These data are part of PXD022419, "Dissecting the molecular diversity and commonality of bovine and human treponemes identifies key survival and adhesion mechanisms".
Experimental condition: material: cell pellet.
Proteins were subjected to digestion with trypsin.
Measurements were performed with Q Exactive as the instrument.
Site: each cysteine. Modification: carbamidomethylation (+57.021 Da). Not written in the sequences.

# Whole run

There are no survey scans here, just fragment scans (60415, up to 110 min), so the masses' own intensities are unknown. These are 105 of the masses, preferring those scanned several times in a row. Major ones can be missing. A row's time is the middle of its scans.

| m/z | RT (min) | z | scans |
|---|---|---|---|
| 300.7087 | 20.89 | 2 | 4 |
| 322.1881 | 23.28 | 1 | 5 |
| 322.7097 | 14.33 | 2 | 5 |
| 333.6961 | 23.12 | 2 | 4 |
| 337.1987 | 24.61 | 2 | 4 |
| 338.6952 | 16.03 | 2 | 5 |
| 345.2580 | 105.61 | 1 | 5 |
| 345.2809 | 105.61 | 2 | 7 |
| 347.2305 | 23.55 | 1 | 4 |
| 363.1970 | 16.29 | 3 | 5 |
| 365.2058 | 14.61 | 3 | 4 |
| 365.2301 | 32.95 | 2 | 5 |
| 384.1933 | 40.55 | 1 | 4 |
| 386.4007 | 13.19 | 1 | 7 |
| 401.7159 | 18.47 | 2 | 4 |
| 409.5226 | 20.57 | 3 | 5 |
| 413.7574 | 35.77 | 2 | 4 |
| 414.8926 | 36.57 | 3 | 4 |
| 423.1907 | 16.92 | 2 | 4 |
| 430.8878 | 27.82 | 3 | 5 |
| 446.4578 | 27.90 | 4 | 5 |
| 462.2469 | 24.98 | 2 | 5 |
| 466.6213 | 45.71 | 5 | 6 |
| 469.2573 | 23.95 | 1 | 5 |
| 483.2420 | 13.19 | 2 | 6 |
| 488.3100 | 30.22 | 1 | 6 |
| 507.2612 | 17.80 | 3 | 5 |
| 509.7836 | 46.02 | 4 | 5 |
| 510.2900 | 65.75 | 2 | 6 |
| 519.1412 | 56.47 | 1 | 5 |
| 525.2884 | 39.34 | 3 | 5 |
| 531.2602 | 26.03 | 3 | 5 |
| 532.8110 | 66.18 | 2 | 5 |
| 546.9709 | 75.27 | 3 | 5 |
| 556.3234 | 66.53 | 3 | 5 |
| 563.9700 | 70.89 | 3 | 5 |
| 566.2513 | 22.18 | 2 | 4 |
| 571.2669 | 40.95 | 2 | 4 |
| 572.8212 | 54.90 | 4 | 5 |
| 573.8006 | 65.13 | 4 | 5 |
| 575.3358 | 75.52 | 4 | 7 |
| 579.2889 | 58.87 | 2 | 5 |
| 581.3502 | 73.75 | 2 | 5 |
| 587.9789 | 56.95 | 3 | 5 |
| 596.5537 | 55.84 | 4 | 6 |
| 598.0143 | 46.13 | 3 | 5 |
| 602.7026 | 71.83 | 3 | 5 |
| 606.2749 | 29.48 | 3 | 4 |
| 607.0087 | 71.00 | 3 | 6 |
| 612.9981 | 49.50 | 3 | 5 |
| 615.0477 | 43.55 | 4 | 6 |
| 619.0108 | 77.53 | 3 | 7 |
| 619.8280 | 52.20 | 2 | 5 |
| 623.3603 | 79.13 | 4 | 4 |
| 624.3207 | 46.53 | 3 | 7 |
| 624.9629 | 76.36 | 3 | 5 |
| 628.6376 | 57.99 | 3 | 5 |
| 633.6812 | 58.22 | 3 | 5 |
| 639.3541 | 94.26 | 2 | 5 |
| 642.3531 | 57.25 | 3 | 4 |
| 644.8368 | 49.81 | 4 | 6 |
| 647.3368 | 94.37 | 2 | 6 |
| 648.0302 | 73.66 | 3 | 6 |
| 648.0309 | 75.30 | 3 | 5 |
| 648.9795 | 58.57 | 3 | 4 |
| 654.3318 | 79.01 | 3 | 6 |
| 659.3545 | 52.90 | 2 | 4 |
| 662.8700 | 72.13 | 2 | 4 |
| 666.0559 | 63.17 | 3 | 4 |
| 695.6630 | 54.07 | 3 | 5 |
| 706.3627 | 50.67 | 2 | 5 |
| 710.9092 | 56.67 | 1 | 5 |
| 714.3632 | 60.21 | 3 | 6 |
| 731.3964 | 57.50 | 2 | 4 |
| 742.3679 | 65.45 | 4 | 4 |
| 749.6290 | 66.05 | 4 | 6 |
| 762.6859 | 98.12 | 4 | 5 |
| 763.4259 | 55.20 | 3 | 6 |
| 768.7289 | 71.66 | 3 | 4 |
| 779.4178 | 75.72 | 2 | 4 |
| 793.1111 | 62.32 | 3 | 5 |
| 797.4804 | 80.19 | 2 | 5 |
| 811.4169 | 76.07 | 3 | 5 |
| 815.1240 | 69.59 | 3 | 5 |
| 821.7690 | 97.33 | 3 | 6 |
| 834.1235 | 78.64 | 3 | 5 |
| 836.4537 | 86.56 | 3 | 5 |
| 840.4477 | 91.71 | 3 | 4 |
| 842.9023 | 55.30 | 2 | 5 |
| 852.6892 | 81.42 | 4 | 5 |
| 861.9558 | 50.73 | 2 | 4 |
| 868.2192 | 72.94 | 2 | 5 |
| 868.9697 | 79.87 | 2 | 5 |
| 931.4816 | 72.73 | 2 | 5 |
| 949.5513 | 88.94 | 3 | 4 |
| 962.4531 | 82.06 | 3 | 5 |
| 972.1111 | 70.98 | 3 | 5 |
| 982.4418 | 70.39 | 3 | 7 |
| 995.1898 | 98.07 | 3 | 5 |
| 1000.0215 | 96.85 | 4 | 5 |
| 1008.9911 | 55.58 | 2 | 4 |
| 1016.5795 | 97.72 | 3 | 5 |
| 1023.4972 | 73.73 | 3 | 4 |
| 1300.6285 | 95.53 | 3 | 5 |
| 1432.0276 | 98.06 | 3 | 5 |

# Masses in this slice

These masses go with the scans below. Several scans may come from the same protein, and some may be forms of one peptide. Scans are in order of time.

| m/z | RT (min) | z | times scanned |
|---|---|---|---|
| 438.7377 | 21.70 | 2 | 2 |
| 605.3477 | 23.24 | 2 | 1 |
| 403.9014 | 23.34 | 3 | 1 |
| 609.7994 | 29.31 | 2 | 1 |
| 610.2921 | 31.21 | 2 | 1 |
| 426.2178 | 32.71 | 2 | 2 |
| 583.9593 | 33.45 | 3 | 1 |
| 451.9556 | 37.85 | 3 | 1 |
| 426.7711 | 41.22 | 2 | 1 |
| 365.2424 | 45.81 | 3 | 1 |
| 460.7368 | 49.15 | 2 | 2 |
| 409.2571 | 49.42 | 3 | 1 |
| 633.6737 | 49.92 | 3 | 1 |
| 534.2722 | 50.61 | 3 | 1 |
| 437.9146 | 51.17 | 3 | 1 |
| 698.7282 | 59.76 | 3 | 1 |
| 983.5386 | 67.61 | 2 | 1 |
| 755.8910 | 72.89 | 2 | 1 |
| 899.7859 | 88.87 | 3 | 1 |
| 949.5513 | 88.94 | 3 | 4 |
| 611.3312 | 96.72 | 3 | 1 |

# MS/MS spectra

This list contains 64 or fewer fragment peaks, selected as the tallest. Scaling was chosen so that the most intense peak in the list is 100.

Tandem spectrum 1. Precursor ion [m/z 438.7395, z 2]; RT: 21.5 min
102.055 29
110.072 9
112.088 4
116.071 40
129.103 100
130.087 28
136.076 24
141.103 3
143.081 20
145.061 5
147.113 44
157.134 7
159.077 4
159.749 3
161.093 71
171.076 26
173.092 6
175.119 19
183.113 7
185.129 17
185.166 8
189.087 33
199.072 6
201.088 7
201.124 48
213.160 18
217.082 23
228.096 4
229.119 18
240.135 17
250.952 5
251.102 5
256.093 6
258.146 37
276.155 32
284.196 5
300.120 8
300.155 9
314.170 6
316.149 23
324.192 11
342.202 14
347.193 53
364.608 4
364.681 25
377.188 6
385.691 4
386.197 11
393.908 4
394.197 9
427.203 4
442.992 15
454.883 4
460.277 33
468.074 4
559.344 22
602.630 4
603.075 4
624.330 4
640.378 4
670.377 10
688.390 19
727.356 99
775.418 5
Shortlist:
#1 TSEVLAEK	high
Protein: Tetratricopeptide repeat protein (FUT82_13950, A0A0B7GUY7, Treponema phagedenis)
Annotated peaks: 129.103 = y1-18 | 161.093 = a2 | 347.193 = y3 | 147.113 = y1 | 258.146 = y2-18 | 460.277 = y4 | 189.087 = b2 | 276.155 = y2 | 102.055 = imm(E) | 130.087 = y1-17 | 171.076 = b2-18 | 316.149 = internal SEV | 559.344 = y5 | 688.390 = y6 | 342.202 = internal EVL | 324.192 = internal EVL-18 | 670.377 = y6-18 | 300.120 = b3-18 | 314.170 = internal LAE | 775.418 = y7 | 284.196 = internal VLA

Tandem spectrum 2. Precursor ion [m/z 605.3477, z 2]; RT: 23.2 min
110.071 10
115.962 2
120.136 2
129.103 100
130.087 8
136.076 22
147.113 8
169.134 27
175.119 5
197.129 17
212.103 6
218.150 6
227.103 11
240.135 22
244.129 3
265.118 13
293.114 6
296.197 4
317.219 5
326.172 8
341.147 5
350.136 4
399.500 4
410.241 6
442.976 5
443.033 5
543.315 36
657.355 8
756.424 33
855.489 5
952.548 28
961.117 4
Shortlist:
#1 KEPVVNPEVAK	high
Protein: Tetratricopeptide repeat protein (FUT82_13950, A0A0B7GUY7, Treponema phagedenis)
Annotated peaks: 129.103 = y1-18 | 543.315 = y5 | 756.424 = y7 | 952.548 = y9 | 240.135 = b2-18 | 657.355 = y6 | 326.172 = internal EPV | 147.113 = y1 | 130.087 = y1-17 | 218.150 = y2 | 410.241 = internal PVVN | 855.489 = y8 | 317.219 = y3 | 341.147 = internal NPE | 296.197 = internal PVV

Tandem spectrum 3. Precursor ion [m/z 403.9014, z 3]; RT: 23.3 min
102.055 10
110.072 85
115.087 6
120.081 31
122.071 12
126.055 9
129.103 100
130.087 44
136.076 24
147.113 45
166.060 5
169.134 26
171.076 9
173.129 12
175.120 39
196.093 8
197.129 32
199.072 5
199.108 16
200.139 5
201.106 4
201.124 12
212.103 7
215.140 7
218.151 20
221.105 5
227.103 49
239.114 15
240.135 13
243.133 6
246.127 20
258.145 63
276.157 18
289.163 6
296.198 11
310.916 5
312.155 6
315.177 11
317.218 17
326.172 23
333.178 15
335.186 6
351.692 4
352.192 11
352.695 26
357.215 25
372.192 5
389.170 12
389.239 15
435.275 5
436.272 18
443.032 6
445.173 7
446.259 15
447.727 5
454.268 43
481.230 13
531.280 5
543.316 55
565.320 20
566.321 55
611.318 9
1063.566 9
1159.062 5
Same neutral mass as scan 2, in a different charge state and at about the same time. The peaks in common include scan 2's y1, y2, y3 and y5.
Shortlist:
#1 KEPVVNPEVAK	high
Protein: Tetratricopeptide repeat protein (FUT82_13950, A0A0B7GUY7, Treponema phagedenis)
Annotated peaks: 129.103 = y1-18 | 258.145 = b2 | 543.316 = y5 | 147.113 = y1 | 130.087 = y1-17 | 454.268 = b4 | 326.172 = internal EPV | 218.151 = y2 | 317.218 = y3 | 446.259 = y4 | 240.135 = b2-18 | 201.124 = y2-17 | 296.198 = internal PVV | 102.055 = imm(E) | 1063.566 = b10 | 200.139 = y2-18

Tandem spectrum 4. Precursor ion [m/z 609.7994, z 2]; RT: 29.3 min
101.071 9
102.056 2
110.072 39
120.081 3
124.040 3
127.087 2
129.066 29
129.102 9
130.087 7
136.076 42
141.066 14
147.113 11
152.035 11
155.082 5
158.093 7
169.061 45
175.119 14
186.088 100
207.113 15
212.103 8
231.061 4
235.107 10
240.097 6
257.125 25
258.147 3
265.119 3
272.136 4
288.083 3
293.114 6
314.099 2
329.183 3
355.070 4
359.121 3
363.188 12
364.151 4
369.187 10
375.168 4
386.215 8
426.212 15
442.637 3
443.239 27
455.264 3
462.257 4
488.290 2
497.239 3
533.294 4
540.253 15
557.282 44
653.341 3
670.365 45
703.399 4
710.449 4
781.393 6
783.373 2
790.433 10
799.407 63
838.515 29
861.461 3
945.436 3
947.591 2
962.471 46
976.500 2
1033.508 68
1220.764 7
Shortlist:
#1 GQAYELNGPNR	high
Protein: Tetratricopeptide repeat protein (FUT82_13950, A0A0B7GUY7, Treponema phagedenis)
Annotated peaks: 186.088 = b2 | 1033.508 = y9 | 799.407 = y7 | 962.471 = y8 | 670.365 = y6 | 169.061 = b2-17 | 557.282 = y5 | 136.076 = imm(Y) | 443.239 = y4 | 257.125 = b3 | 540.253 = y5-17 | 426.212 = y4-17 | 207.113 = internal AY-28 | 175.119 = y1 | 369.187 = y3-17 | 235.107 = internal AY | 101.071 = imm(Q) | 212.103 = internal PN | 386.215 = y3 | 158.093 = a2 | 240.097 = b3-17 | 293.114 = internal YE | 781.393 = y7-18 | 155.082 = internal GP | 364.151 = internal AYE | 272.136 = y2-17 | 265.119 = internal YE-28 | 653.341 = y6-17 | 945.436 = y8-17 | 127.087 = internal GP-28 | 102.056 = imm(E)
Further peaks fit a co-eluting peptide: AGDDASGLAVSEK (2+, m/z 610.30): 129.066 = b2 | 147.113 = y1 | 359.121 = b4 | 363.188 = y3 | 462.257 = y4 | 533.294 = y5 | 703.399 = y7 | 790.433 = y8 | 976.500 = y10

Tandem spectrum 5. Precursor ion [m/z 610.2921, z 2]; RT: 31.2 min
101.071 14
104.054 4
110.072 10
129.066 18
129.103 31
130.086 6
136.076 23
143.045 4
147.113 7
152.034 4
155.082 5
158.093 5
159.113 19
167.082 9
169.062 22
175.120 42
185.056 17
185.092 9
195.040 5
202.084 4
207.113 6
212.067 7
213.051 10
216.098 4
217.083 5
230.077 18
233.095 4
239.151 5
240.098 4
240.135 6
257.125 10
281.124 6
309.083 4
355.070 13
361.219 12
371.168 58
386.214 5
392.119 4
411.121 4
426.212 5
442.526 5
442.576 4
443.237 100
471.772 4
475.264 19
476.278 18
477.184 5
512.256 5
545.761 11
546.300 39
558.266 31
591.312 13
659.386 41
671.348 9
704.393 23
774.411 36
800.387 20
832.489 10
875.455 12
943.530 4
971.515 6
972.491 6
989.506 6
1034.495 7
Compared with scan 4, this peptide measures about 0.99 Da heavier. Shared peaks include scan 4's b3, y1, y3 and y4. Shifted by that mass: that scan's y5 to 558.266, y6 to 671.348, y7 to 800.387, y9 to 1034.495.
Shortlist:
#1 GQAYELN[+0.9840]GPNR	high
Protein: Tetratricopeptide repeat protein (FUT82_13950, A0A0B7GUY7, Treponema phagedenis)
Annotated peaks: 443.237 = y4 | 175.120 = y1 | 558.266 = y5 | 136.076 = imm(Y) | 169.062 = b2-17 | 800.387 = y7 | 101.071 = imm(Q) | 257.125 = b3 | 671.348 = y6 | 1034.495 = y9 | 426.212 = y4-17 | 158.093 = a2 | 386.214 = y3 | 240.098 = b3-17

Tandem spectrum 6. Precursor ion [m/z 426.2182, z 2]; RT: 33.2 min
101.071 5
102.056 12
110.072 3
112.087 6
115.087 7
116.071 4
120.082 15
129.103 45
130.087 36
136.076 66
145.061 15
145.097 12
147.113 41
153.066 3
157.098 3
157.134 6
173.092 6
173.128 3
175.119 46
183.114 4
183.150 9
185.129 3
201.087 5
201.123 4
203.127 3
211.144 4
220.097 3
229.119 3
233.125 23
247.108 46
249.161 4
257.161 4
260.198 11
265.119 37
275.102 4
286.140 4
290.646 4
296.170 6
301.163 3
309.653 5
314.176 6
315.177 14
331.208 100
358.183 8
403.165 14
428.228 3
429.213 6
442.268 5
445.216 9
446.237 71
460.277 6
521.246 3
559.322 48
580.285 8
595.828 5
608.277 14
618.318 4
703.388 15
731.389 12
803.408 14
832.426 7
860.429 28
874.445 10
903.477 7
Shortlist:
#1 EYLDGVR	high
Protein: Tetratricopeptide repeat protein (FUT82_13950, A0A0B7GUY7, Treponema phagedenis)
Annotated peaks: 331.208 = y3 | 446.237 = y4 | 136.076 = imm(Y) | 559.322 = y5 | 175.119 = y1 | 129.103 = internal GV-28 | 265.119 = a2 | 102.056 = a1 | 429.213 = y4-17 | 112.087 = imm(R-17) | 257.161 = y2-17 | 275.102 = b2-18 | 201.123 = internal LD-28 | 286.140 = internal LDG | 229.119 = internal LD | 157.098 = internal GV | 428.228 = y4-18

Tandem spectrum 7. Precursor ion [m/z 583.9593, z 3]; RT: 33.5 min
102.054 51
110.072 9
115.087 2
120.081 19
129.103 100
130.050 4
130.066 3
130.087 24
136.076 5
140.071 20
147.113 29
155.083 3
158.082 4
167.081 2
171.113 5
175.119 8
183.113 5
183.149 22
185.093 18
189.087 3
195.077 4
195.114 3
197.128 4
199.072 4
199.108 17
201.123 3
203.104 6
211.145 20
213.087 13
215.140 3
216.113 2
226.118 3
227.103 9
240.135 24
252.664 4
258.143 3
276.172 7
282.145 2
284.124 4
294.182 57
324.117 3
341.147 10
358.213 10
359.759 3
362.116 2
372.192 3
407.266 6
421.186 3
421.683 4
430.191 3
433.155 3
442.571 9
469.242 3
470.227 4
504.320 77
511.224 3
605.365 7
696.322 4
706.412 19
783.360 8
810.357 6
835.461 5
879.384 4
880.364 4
Shortlist:
#1 ETEKPEGGSETTPLFK	fairly high
Protein: Tetratricopeptide repeat protein (FUT82_13950, A0A0B7GUY7, Treponema phagedenis)
Annotated peaks: 129.103 = y1-18 | 504.320 = y4 | 294.182 = y2 | 102.054 = a1 | 147.113 = y1 | 130.087 = y1-17 | 240.135 = internal EK-18 | 183.149 = internal PL-28 | 211.145 = internal PL | 706.412 = y6 | 120.081 = imm(F) | 199.108 = internal TP | 213.087 = b2-18 | 341.147 = internal PEGG | 358.213 = internal PLF | 227.103 = internal PE | 605.365 = y5 | 276.172 = y2-18 | 810.357 = b8-18 | 203.104 = a2 | 407.266 = y3 | 835.461 = y7 | 171.113 = internal TP-28 | 696.322 = b6-18 | 252.664 = y4^2 | 284.124 = internal PEG | 470.227 = b4-18 | 258.143 = internal EK

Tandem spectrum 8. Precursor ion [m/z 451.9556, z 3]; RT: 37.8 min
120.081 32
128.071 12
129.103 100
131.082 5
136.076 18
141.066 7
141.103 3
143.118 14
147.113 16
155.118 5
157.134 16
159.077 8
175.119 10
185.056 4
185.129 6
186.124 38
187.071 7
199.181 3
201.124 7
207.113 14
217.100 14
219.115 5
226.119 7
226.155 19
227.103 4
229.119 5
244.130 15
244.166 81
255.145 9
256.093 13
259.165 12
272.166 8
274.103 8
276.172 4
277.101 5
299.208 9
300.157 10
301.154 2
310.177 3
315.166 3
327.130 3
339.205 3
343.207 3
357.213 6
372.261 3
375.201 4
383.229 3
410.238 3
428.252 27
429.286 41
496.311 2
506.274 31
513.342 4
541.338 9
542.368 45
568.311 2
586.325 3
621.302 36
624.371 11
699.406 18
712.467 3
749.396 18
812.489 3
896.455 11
Shortlist:
#1 KDLAITGIIGKPK	high
Protein: Redox-sensing transcriptional repressor Rex (rex, A0A0B7GWT5, Treponema phagedenis)
Annotated peaks: 129.103 = y1-18 | 244.166 = y2 | 542.368 = y5 | 429.286 = y4 | 428.252 = b4 | 226.155 = y2-18 | 699.406 = b7 | 147.113 = y1 | 244.130 = b2 | 624.371 = b6-18 | 541.338 = b5 | 299.208 = internal IGK | 226.119 = b2-18 | 357.213 = b3 | 513.342 = a5 | 227.103 = b2-17 | 410.238 = b4-18 | 812.489 = b8 | 712.467 = y7 | 372.261 = y3 | 339.205 = b3-18
Further peaks fit a co-eluting peptide: IADSAFKDYAPR (3+, m/z 451.90): 175.119 = y1 | 185.129 = b2 | 300.157 = b3 | 343.207 = y3 | 506.274 = y4 | 621.302 = y5 | 749.396 = y6

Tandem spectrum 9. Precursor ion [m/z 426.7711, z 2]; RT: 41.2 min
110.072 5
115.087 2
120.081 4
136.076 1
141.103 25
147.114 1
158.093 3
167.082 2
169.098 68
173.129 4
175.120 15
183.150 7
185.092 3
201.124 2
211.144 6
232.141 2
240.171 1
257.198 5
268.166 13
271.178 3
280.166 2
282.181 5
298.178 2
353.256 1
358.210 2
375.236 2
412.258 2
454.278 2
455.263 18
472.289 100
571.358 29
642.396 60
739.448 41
Shortlist:
#1 IPAVPSIR	high
Protein: Redox-sensing transcriptional repressor Rex (rex, A0A0B7GWT5, Treponema phagedenis)
Annotated peaks: 472.289 = y4 | 169.098 = internal PA | 642.396 = y6 | 739.448 = y7 | 571.358 = y5 | 141.103 = internal PA-28 | 455.263 = y4-17 | 175.120 = y1 | 268.166 = internal PAV | 183.150 = a2 | 211.144 = b2 | 282.181 = b3 | 173.129 = internal SI-28 | 185.092 = internal PS | 158.093 = y1-17 | 271.178 = y2-17 | 375.236 = y3 | 280.166 = internal PSI-18 | 201.124 = internal SI | 167.082 = internal PS-18 | 454.278 = y4-18 | 298.178 = internal PSI | 358.210 = y3-17

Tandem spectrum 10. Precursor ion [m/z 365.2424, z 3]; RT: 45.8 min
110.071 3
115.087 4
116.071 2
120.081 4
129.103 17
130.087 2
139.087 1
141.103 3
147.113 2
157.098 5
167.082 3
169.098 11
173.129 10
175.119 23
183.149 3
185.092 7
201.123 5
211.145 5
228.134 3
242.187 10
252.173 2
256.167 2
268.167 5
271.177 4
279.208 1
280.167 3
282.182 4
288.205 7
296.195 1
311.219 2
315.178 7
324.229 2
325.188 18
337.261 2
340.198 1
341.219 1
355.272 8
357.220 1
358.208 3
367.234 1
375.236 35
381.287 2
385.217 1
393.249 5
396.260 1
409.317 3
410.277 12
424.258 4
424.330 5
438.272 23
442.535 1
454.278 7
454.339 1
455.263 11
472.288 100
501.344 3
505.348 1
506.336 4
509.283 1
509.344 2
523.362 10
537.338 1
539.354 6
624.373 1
Compared with scan 9, this peptide measures about 241.18 Da heavier. Recurring here: scan 9's y1, y3 and y4. Shifted by that mass: scan 9's b3 to 523.362 (b5 here).
Shortlist:
#1 LKIPAVPSIR	high
Protein: Redox-sensing transcriptional repressor Rex (rex, A0A0B7GWT5, Treponema phagedenis)
Annotated peaks: 472.288 = y4 | 375.236 = y3 | 175.119 = y1 | 410.277 = internal KIPA | 455.263 = y4-17 | 169.098 = internal PA | 173.129 = internal SI-28 | 523.362 = b5 | 242.187 = b2 | 355.272 = b3 | 185.092 = internal PS | 288.205 = y2 | 454.278 = y4-18 | 268.167 = internal PAV | 201.123 = internal SI | 211.145 = internal IP | 157.098 = internal PS-28 | 271.177 = y2-17 | 282.182 = internal IPA | 506.336 = b5-17 | 141.103 = internal PA-28 | 358.208 = y3-17 | 167.082 = internal PS-18 | 183.149 = internal IP-28 | 228.134 = y4-17^2 | 337.261 = b3-18 | 505.348 = b5-18

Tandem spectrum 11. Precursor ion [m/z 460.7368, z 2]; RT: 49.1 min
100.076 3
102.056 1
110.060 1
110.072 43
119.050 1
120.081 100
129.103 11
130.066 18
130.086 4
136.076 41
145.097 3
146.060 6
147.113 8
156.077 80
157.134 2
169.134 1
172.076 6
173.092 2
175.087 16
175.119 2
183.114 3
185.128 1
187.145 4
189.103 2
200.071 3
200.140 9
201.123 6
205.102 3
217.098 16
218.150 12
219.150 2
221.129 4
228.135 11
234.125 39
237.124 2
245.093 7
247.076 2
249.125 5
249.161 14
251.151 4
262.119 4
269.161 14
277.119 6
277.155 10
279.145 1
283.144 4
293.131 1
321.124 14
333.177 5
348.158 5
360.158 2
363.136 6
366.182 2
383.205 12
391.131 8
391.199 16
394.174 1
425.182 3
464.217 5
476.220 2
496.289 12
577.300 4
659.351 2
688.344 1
Shortlist:
#1 NFYINIH	high
Protein: Tetratricopeptide repeat protein (FUT82_13950, A0A0B7GUY7, Treponema phagedenis)
Annotated peaks: 120.081 = imm(F) | 156.077 = y1 | 110.072 = imm(H) | 136.076 = imm(Y) | 234.125 = a2 | 391.199 = internal YIN | 249.161 = internal YI-28 | 269.161 = y2 | 383.205 = y3 | 496.289 = y4 | 228.135 = internal IN | 277.155 = internal YI | 200.140 = internal IN-28 | 245.093 = b2-17 | 262.119 = b2 | 251.151 = y2-18 | 425.182 = b3 | 366.182 = y3-17 | 659.351 = y5

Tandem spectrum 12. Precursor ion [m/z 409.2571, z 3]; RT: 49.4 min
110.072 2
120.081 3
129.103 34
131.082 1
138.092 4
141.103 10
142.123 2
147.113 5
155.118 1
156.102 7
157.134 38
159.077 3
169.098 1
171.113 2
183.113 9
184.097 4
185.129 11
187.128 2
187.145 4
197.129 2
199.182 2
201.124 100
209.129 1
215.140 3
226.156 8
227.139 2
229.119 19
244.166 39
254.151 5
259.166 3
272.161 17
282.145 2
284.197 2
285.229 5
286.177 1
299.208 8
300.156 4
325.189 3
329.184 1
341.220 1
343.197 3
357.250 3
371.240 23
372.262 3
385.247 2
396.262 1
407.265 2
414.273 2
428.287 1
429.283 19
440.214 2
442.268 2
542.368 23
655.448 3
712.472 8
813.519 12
Against scan 8, this peptide measures about 128.10 Da lighter. The peaks in common include scan 8's y1, y2, y3, y4, y5 and y7. Moved by the same mass: scan 8's b3 to 229.119 (b2 here), b4 to 300.156 (b3 here).
Shortlist:
#1 DLAITGIIGKPK	high
Protein: Redox-sensing transcriptional repressor Rex (rex, A0A0B7GWT5, Treponema phagedenis)
Annotated peaks: 201.124 = a2 | 244.166 = y2 | 157.134 = internal LA-28 | 129.103 = y1-18 | 542.368 = y5 | 429.283 = y4 | 229.119 = b2 | 272.161 = a3 | 813.519 = y8 | 185.129 = internal LA | 712.472 = y7 | 226.156 = y2-18 | 299.208 = internal IGK | 147.113 = y1 | 187.145 = internal IT-28 | 300.156 = b3 | 159.077 = internal TG | 372.262 = y3 | 215.140 = internal IT | 343.197 = internal AITG | 655.448 = y6 | 385.247 = internal ITGI | 227.139 = y2-17 | 171.113 = internal GI | 282.145 = b3-18 | 284.197 = internal GII | 197.129 = internal IT-18 | 407.265 = y8^2 | 131.082 = internal TG-28 | 396.262 = internal IGKP | 341.220 = internal GIIG | 286.177 = internal AIT

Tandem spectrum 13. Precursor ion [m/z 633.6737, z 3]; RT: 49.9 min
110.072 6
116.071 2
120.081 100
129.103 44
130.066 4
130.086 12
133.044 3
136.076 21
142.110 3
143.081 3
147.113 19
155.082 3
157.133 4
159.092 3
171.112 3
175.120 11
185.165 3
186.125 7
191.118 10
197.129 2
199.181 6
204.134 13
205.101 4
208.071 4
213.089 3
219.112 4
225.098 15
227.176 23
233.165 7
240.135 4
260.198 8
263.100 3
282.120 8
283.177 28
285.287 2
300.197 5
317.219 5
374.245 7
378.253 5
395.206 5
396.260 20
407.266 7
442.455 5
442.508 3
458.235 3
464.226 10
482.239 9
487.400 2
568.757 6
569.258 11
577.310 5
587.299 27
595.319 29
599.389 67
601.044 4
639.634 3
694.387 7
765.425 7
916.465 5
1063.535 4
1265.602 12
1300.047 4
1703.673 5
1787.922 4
Shortlist:
#1 SHGLSIVAAFDSDPGKIGK	high
Protein: Redox-sensing transcriptional repressor Rex (rex, A0A0B7GWT5, Treponema phagedenis)
Annotated peaks: 120.081 = imm(F) | 599.389 = y6 | 129.103 = y1-18 | 595.319 = b6 | 283.177 = internal PGK | 396.260 = internal PGKI | 147.113 = y1 | 225.098 = b2 | 204.134 = y2 | 130.086 = y1-17 | 191.118 = internal AF-28 | 464.226 = b5-18 | 482.239 = b5 | 282.120 = b3 | 186.125 = y2-18 | 694.387 = b7 | 765.425 = b8 | 110.072 = imm(H) | 395.206 = b4 | 577.310 = b6-18 | 317.219 = y3 | 916.465 = y9 | 300.197 = y6^2 | 1063.535 = y10 | 219.112 = internal AF | 171.112 = internal GL | 155.082 = internal PG | 213.089 = internal DP | 143.081 = internal AA

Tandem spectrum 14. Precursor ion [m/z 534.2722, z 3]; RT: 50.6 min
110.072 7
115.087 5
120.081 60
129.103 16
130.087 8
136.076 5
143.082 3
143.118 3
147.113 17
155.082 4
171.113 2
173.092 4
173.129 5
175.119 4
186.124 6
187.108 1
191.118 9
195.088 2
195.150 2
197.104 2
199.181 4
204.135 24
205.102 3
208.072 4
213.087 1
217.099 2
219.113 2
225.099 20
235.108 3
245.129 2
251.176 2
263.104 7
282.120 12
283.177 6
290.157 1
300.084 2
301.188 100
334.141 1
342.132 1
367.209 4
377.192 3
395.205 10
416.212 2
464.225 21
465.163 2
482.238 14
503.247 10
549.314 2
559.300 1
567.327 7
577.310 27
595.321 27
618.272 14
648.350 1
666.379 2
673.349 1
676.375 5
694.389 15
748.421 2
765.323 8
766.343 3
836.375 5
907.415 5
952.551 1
Compared with scan 13, this peptide measures about 298.20 Da lighter. Shared peaks include scan 13's b2, b3, b4, b5, b6, b7, y1 and y2. Moved by the same mass: that scan's y6 to 301.188 (y3 here), y9 to 618.272 (y6 here).
Shortlist:
#1 SHGLSIVAAFDSDPGK	high
Protein: Redox-sensing transcriptional repressor Rex (rex, A0A0B7GWT5, Treponema phagedenis)
Annotated peaks: 301.188 = y3 | 120.081 = imm(F) | 595.321 = b6 | 577.310 = b6-18 | 204.135 = y2 | 464.225 = b5-18 | 225.099 = b2 | 147.113 = y1 | 129.103 = y1-18 | 694.389 = b7 | 618.272 = y6 | 482.238 = b5 | 282.120 = b3 | 395.205 = b4 | 503.247 = y5 | 191.118 = internal AF-28 | 130.087 = y1-17 | 567.327 = a6 | 110.072 = imm(H) | 263.104 = internal FD | 283.177 = y3-18 | 186.124 = y2-18 | 836.375 = y8 | 115.087 = internal AA-28 | 676.375 = b7-18 | 907.415 = y9 | 155.082 = internal PG | 367.209 = a4 | 377.192 = b4-18 | 235.108 = internal FD-28 | 143.118 = internal GL-28 | 143.082 = internal AA | 219.113 = internal AF | 171.113 = internal GL | 197.104 = a2 | 416.212 = y4 | 195.088 = internal HG | 465.163 = internal FDSD | 187.108 = y2-17 | 334.141 = internal AFD | 213.087 = internal DP

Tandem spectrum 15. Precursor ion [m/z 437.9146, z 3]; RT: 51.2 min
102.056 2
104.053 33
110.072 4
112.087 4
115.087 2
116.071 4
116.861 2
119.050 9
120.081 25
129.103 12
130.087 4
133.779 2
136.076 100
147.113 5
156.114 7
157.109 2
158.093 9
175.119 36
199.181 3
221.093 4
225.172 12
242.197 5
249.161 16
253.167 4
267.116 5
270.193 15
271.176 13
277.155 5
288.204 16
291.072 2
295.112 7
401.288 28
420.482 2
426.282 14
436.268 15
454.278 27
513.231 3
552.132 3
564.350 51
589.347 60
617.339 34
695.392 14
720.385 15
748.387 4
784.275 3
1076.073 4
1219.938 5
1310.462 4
Shortlist:
#1 RLPSYMYIIR	high
Protein: Redox-sensing transcriptional repressor Rex (rex, A0A0B7GWT5, Treponema phagedenis)
Annotated peaks: 136.076 = imm(Y) | 589.347 = a5 | 564.350 = y4 | 175.119 = y1 | 617.339 = b5 | 104.053 = imm(M) | 401.288 = y3 | 454.278 = b4 | 249.161 = internal YI-28 | 288.204 = y2 | 436.268 = b4-18 | 720.385 = a6 | 270.193 = b2 | 695.392 = y5 | 426.282 = a4 | 271.176 = y2-17 | 158.093 = y1-17 | 295.112 = internal YM | 267.116 = internal YM-28 | 242.197 = a2 | 277.155 = internal YI | 253.167 = b2-17 | 112.087 = imm(R-17) | 748.387 = b6 | 157.109 = y1-18

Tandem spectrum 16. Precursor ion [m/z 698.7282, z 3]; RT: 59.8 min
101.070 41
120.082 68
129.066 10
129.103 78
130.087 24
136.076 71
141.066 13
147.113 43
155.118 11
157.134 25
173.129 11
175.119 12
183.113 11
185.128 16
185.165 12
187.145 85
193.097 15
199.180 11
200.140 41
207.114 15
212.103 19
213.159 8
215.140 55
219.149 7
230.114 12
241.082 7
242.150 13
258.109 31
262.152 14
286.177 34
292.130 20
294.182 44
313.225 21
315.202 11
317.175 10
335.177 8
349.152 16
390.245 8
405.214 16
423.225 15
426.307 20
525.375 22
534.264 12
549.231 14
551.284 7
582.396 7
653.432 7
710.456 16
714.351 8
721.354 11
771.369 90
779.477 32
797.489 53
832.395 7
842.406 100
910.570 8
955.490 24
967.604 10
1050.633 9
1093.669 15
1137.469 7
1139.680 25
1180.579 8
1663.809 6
Shortlist:
#1 KAIIVGAGSLGTALAGYQEFK	high
Protein: Redox-sensing transcriptional repressor Rex (rex, A0A0B7GWT5, Treponema phagedenis)
Annotated peaks: 842.406 = y7 | 771.369 = y6 | 129.103 = y1-18 | 136.076 = imm(Y) | 120.082 = imm(F) | 797.489 = b9 | 294.182 = y2 | 147.113 = y1 | 200.140 = b2 | 101.070 = imm(Q) | 286.177 = internal TAL | 779.477 = b9-18 | 258.109 = internal QE | 157.134 = internal AI-28 | 1139.680 = b13 | 955.490 = y8 | 130.087 = y1-17 | 525.375 = b5 | 313.225 = b3 | 292.130 = internal YQ | 426.307 = b4 | 212.103 = internal GTA-18 | 185.128 = internal AI | 710.456 = b8 | 405.214 = y3-18 | 349.152 = internal GYQ | 423.225 = y3 | 242.150 = internal LAG | 534.264 = y4-17 | 185.165 = internal IV-28 | 230.114 = internal GTA | 183.113 = b2-17 | 967.604 = b11 | 129.066 = internal GA | 1050.633 = b12-18 | 390.245 = b9-18^2 | 714.351 = y5 | 213.159 = internal IV | 910.570 = b10 | 551.284 = y4 | 582.396 = b6 | 653.432 = b7

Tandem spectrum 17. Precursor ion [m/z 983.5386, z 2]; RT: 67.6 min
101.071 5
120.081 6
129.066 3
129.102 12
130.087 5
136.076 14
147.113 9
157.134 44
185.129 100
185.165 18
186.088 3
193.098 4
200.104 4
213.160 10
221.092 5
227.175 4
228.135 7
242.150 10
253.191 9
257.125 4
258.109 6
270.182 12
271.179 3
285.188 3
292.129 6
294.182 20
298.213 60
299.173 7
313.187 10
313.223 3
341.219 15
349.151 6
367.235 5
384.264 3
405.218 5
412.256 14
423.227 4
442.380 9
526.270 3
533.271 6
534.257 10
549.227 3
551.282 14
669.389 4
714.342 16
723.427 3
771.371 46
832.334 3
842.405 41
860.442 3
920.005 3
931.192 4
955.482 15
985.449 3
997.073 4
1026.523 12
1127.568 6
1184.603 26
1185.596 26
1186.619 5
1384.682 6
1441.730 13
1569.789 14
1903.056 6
Compared with scan 16, this peptide measures about 128.10 Da lighter. Shared peaks include scan 16's y1, y2, y3, y4, y5, y6, y7 and y8. Shifted by that mass: that scan's b3 to 185.129 (b2 here), b4 to 298.213 (b3 here), b9 to 669.389 (b8 here).
Shortlist:
#1 AIIVGAGSLGTALAGYQEFK	high
Protein: Redox-sensing transcriptional repressor Rex (rex, A0A0B7GWT5, Treponema phagedenis)
Annotated peaks: 185.129 = b2 | 298.213 = b3 | 771.371 = y6 | 157.134 = a2 | 842.405 = y7 | 1185.596 = y11+i | 1184.603 = y11 | 294.182 = y2 | 185.165 = internal IV-28 | 714.342 = y5 | 955.482 = y8 | 341.219 = internal IVGA | 551.282 = y4 | 1569.789 = y16 | 136.076 = imm(Y) | 1441.730 = y14 | 1026.523 = y9 | 129.102 = y1-18 | 270.182 = internal IVG | 313.187 = internal ALAG | 534.257 = y4-17 | 213.160 = internal IV | 242.150 = internal LAG | 147.113 = y1 | 228.135 = internal VGA | 292.129 = internal YQ | 258.109 = internal QE | 349.151 = internal GYQ | 120.081 = imm(F) | 533.271 = y4-18 | 1127.568 = y10 | 130.087 = y1-17 | 101.071 = imm(Q) | 221.092 = internal GY | 405.218 = y3-18 | 423.227 = y3 | 227.175 = internal II | 669.389 = b8 | 193.098 = internal GY-28 | 186.088 = internal GAG | 129.066 = internal GA

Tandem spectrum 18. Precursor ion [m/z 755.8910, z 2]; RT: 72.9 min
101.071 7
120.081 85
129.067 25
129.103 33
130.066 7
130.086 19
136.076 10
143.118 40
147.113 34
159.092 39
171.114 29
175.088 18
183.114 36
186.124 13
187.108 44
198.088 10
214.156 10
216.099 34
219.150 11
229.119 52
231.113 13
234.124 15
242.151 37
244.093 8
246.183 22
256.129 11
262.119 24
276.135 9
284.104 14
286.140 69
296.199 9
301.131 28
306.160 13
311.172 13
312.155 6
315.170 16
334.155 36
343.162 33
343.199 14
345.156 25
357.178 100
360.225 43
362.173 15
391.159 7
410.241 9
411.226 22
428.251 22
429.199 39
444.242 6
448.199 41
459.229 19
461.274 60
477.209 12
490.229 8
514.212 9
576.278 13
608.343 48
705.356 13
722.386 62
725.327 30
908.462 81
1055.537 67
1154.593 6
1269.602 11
Shortlist:
#1 AGIDVFWNFTNVK	high
Protein: Redox-sensing transcriptional repressor Rex (rex, A0A0B7GWT5, Treponema phagedenis)
Annotated peaks: 357.178 = b4 | 120.081 = imm(F) | 908.462 = y7 | 286.140 = internal GID | 1055.537 = y8 | 722.386 = y6 | 461.274 = y4 | 229.119 = internal ID | 608.343 = y5 | 360.225 = y3 | 448.199 = internal FWN | 143.118 = internal GI-28 | 159.092 = imm(W) | 242.151 = b3 | 334.155 = internal FW | 216.099 = internal TN | 147.113 = y1 | 129.103 = y1-18 | 171.114 = internal GI | 301.131 = internal WN | 129.067 = b2 | 262.119 = internal NF | 246.183 = y2 | 130.086 = y1-17 | 315.170 = internal TNV | 362.173 = internal DVF | 234.124 = internal NF-28 | 343.199 = y3-17 | 306.160 = internal FW-28 | 705.356 = y6-17 | 477.209 = internal NFTN | 198.088 = internal TN-18 | 214.156 = a3 | 101.071 = a2 | 1154.593 = y9 | 444.242 = y4-17

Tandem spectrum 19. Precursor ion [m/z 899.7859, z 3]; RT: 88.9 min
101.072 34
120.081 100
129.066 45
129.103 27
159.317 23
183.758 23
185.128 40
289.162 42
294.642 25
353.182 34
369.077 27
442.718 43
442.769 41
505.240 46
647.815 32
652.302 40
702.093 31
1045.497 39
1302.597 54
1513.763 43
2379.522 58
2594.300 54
Shortlist:
#1 QQIAEGNAAGALASLEQFFVFSENR	low
Protein: Tetratricopeptide repeat protein (FUT82_13950, A0A0B7GUY7, Treponema phagedenis), if the peptide is right
Annotated peaks: 120.081 = imm(F) | 1302.597 = y10 | 505.240 = y4 | 129.066 = internal AG | 289.162 = y2 | 652.302 = y5 | 185.128 = internal IA | 1045.497 = y8 | 101.072 = a1 | 353.182 = b3-17

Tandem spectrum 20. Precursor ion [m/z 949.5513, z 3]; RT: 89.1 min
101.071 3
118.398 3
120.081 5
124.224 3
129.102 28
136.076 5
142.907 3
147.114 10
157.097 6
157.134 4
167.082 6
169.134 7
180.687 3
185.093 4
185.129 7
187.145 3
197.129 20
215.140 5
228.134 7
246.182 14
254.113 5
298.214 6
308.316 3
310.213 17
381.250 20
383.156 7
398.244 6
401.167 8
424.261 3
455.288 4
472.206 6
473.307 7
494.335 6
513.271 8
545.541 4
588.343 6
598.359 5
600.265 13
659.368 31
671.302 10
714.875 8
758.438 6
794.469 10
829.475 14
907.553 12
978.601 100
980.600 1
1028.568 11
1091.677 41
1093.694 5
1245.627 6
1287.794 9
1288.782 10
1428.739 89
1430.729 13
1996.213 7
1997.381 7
Shortlist:
#1 IKELNPVIALLTLPSSEAQAVADNIVK	high
Protein: Redox-sensing transcriptional repressor Rex (rex, A0A0B7GWT5, Treponema phagedenis)
Annotated peaks: 978.601 = b9 | 1428.739 = y14 | 1091.677 = b10 | 659.368 = y6 | 129.102 = y1-18 | 197.129 = internal PV | 381.250 = internal PVIA | 310.213 = internal PVI | 246.182 = y2 | 829.475 = y8 | 600.265 = internal PSSEAQ | 907.553 = b8 | 1028.568 = y10 | 794.469 = b7 | 147.114 = y1 | 1288.782 = b12-17 | 1287.794 = b12-18 | 401.167 = internal PSSE | 714.875 = y14^2 | 169.134 = internal PV-28 | 473.307 = y4 | 185.129 = internal IA | 228.134 = internal LN | 167.082 = internal PS-18 | 298.214 = internal IAL | 588.343 = y5 | 472.206 = internal PSSEA | 157.097 = internal PS-28 | 758.438 = y7 | 494.335 = internal PVIAL | 598.359 = b5 | 215.140 = internal LT | 185.093 = internal PS | 157.134 = internal IA-28 | 101.071 = imm(Q) | 187.145 = internal LT-28

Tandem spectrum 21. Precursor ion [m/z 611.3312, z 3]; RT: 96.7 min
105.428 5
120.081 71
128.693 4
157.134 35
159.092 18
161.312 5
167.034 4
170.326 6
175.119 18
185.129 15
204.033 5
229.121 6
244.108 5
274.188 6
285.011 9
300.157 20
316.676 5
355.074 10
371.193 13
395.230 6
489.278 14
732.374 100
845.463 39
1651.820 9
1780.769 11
Shortlist:
#1 ALIDAIENFLGWNTVR	fairly high
Protein: Redox-sensing transcriptional repressor Rex (rex, A0A0B7GWT5, Treponema phagedenis)
Annotated peaks: 732.374 = y6 | 120.081 = imm(F) | 845.463 = y7 | 157.134 = a2 | 300.157 = internal IDA | 175.119 = y1 | 159.092 = imm(W) | 185.129 = b2 | 489.278 = y4 | 395.230 = b4-18 | 274.188 = y2 | 244.108 = internal GW

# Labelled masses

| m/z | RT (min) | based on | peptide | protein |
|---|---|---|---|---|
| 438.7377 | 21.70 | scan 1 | TSEVLAEK | Tetratricopeptide repeat protein (A0A0B7GUY7) |
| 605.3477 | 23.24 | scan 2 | KEPVVNPEVAK | Tetratricopeptide repeat protein (A0A0B7GUY7) |
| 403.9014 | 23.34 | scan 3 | KEPVVNPEVAK | Tetratricopeptide repeat protein (A0A0B7GUY7) |
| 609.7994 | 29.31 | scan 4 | GQAYELNGPNR | Tetratricopeptide repeat protein (A0A0B7GUY7) |
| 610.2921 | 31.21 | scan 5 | GQAYELN[+0.9840]GPNR | Tetratricopeptide repeat protein (A0A0B7GUY7) |
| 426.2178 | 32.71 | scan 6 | EYLDGVR | Tetratricopeptide repeat protein (A0A0B7GUY7) |
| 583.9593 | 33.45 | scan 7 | ETEKPEGGSETTPLFK | Tetratricopeptide repeat protein (A0A0B7GUY7) |
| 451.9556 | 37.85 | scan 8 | KDLAITGIIGKPK | rex |
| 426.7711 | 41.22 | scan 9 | IPAVPSIR | rex |
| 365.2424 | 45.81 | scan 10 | LKIPAVPSIR | rex |
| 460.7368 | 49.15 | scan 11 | NFYINIH | Tetratricopeptide repeat protein (A0A0B7GUY7) |
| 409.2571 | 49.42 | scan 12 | DLAITGIIGKPK | rex |
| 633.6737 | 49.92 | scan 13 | SHGLSIVAAFDSDPGKIGK | rex |
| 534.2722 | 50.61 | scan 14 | SHGLSIVAAFDSDPGK | rex |
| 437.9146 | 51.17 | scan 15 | RLPSYMYIIR | rex |
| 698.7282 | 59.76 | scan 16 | KAIIVGAGSLGTALAGYQEFK | rex |
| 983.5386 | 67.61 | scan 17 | AIIVGAGSLGTALAGYQEFK | rex |
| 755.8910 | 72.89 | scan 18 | AGIDVFWNFTNVK | rex |
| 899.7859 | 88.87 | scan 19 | QQIAEGNAAGALASLEQFFVFSENR (uncertain) | Tetratricopeptide repeat protein (A0A0B7GUY7), if the peptide is right |
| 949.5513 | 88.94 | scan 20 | IKELNPVIALLTLPSSEAQAVADNIVK | rex |
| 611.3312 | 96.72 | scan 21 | ALIDAIENFLGWNTVR | rex |

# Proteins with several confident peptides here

- Scans 1, 2, 3, 4, 5, 6, 7 and 11: 6 peptides of Tetratricopeptide repeat protein (FUT82_13950, A0A0B7GUY7, Treponema phagedenis). These scans cover residues 218-228, 367-374, 400-415, 438-444, 478-488 and 522-528 of its 528 residues. Scan 19 may belong here too.
- Scans 8, 9, 10, 12, 13, 14, 15, 16, 17, 18, 20 and 21: 12 peptides of Redox-sensing transcriptional repressor Rex (rex, A0A0B7GWT5, Treponema phagedenis). These scans cover residues 4-23, 51-63, 70-125 and 142-181 of its 212 residues.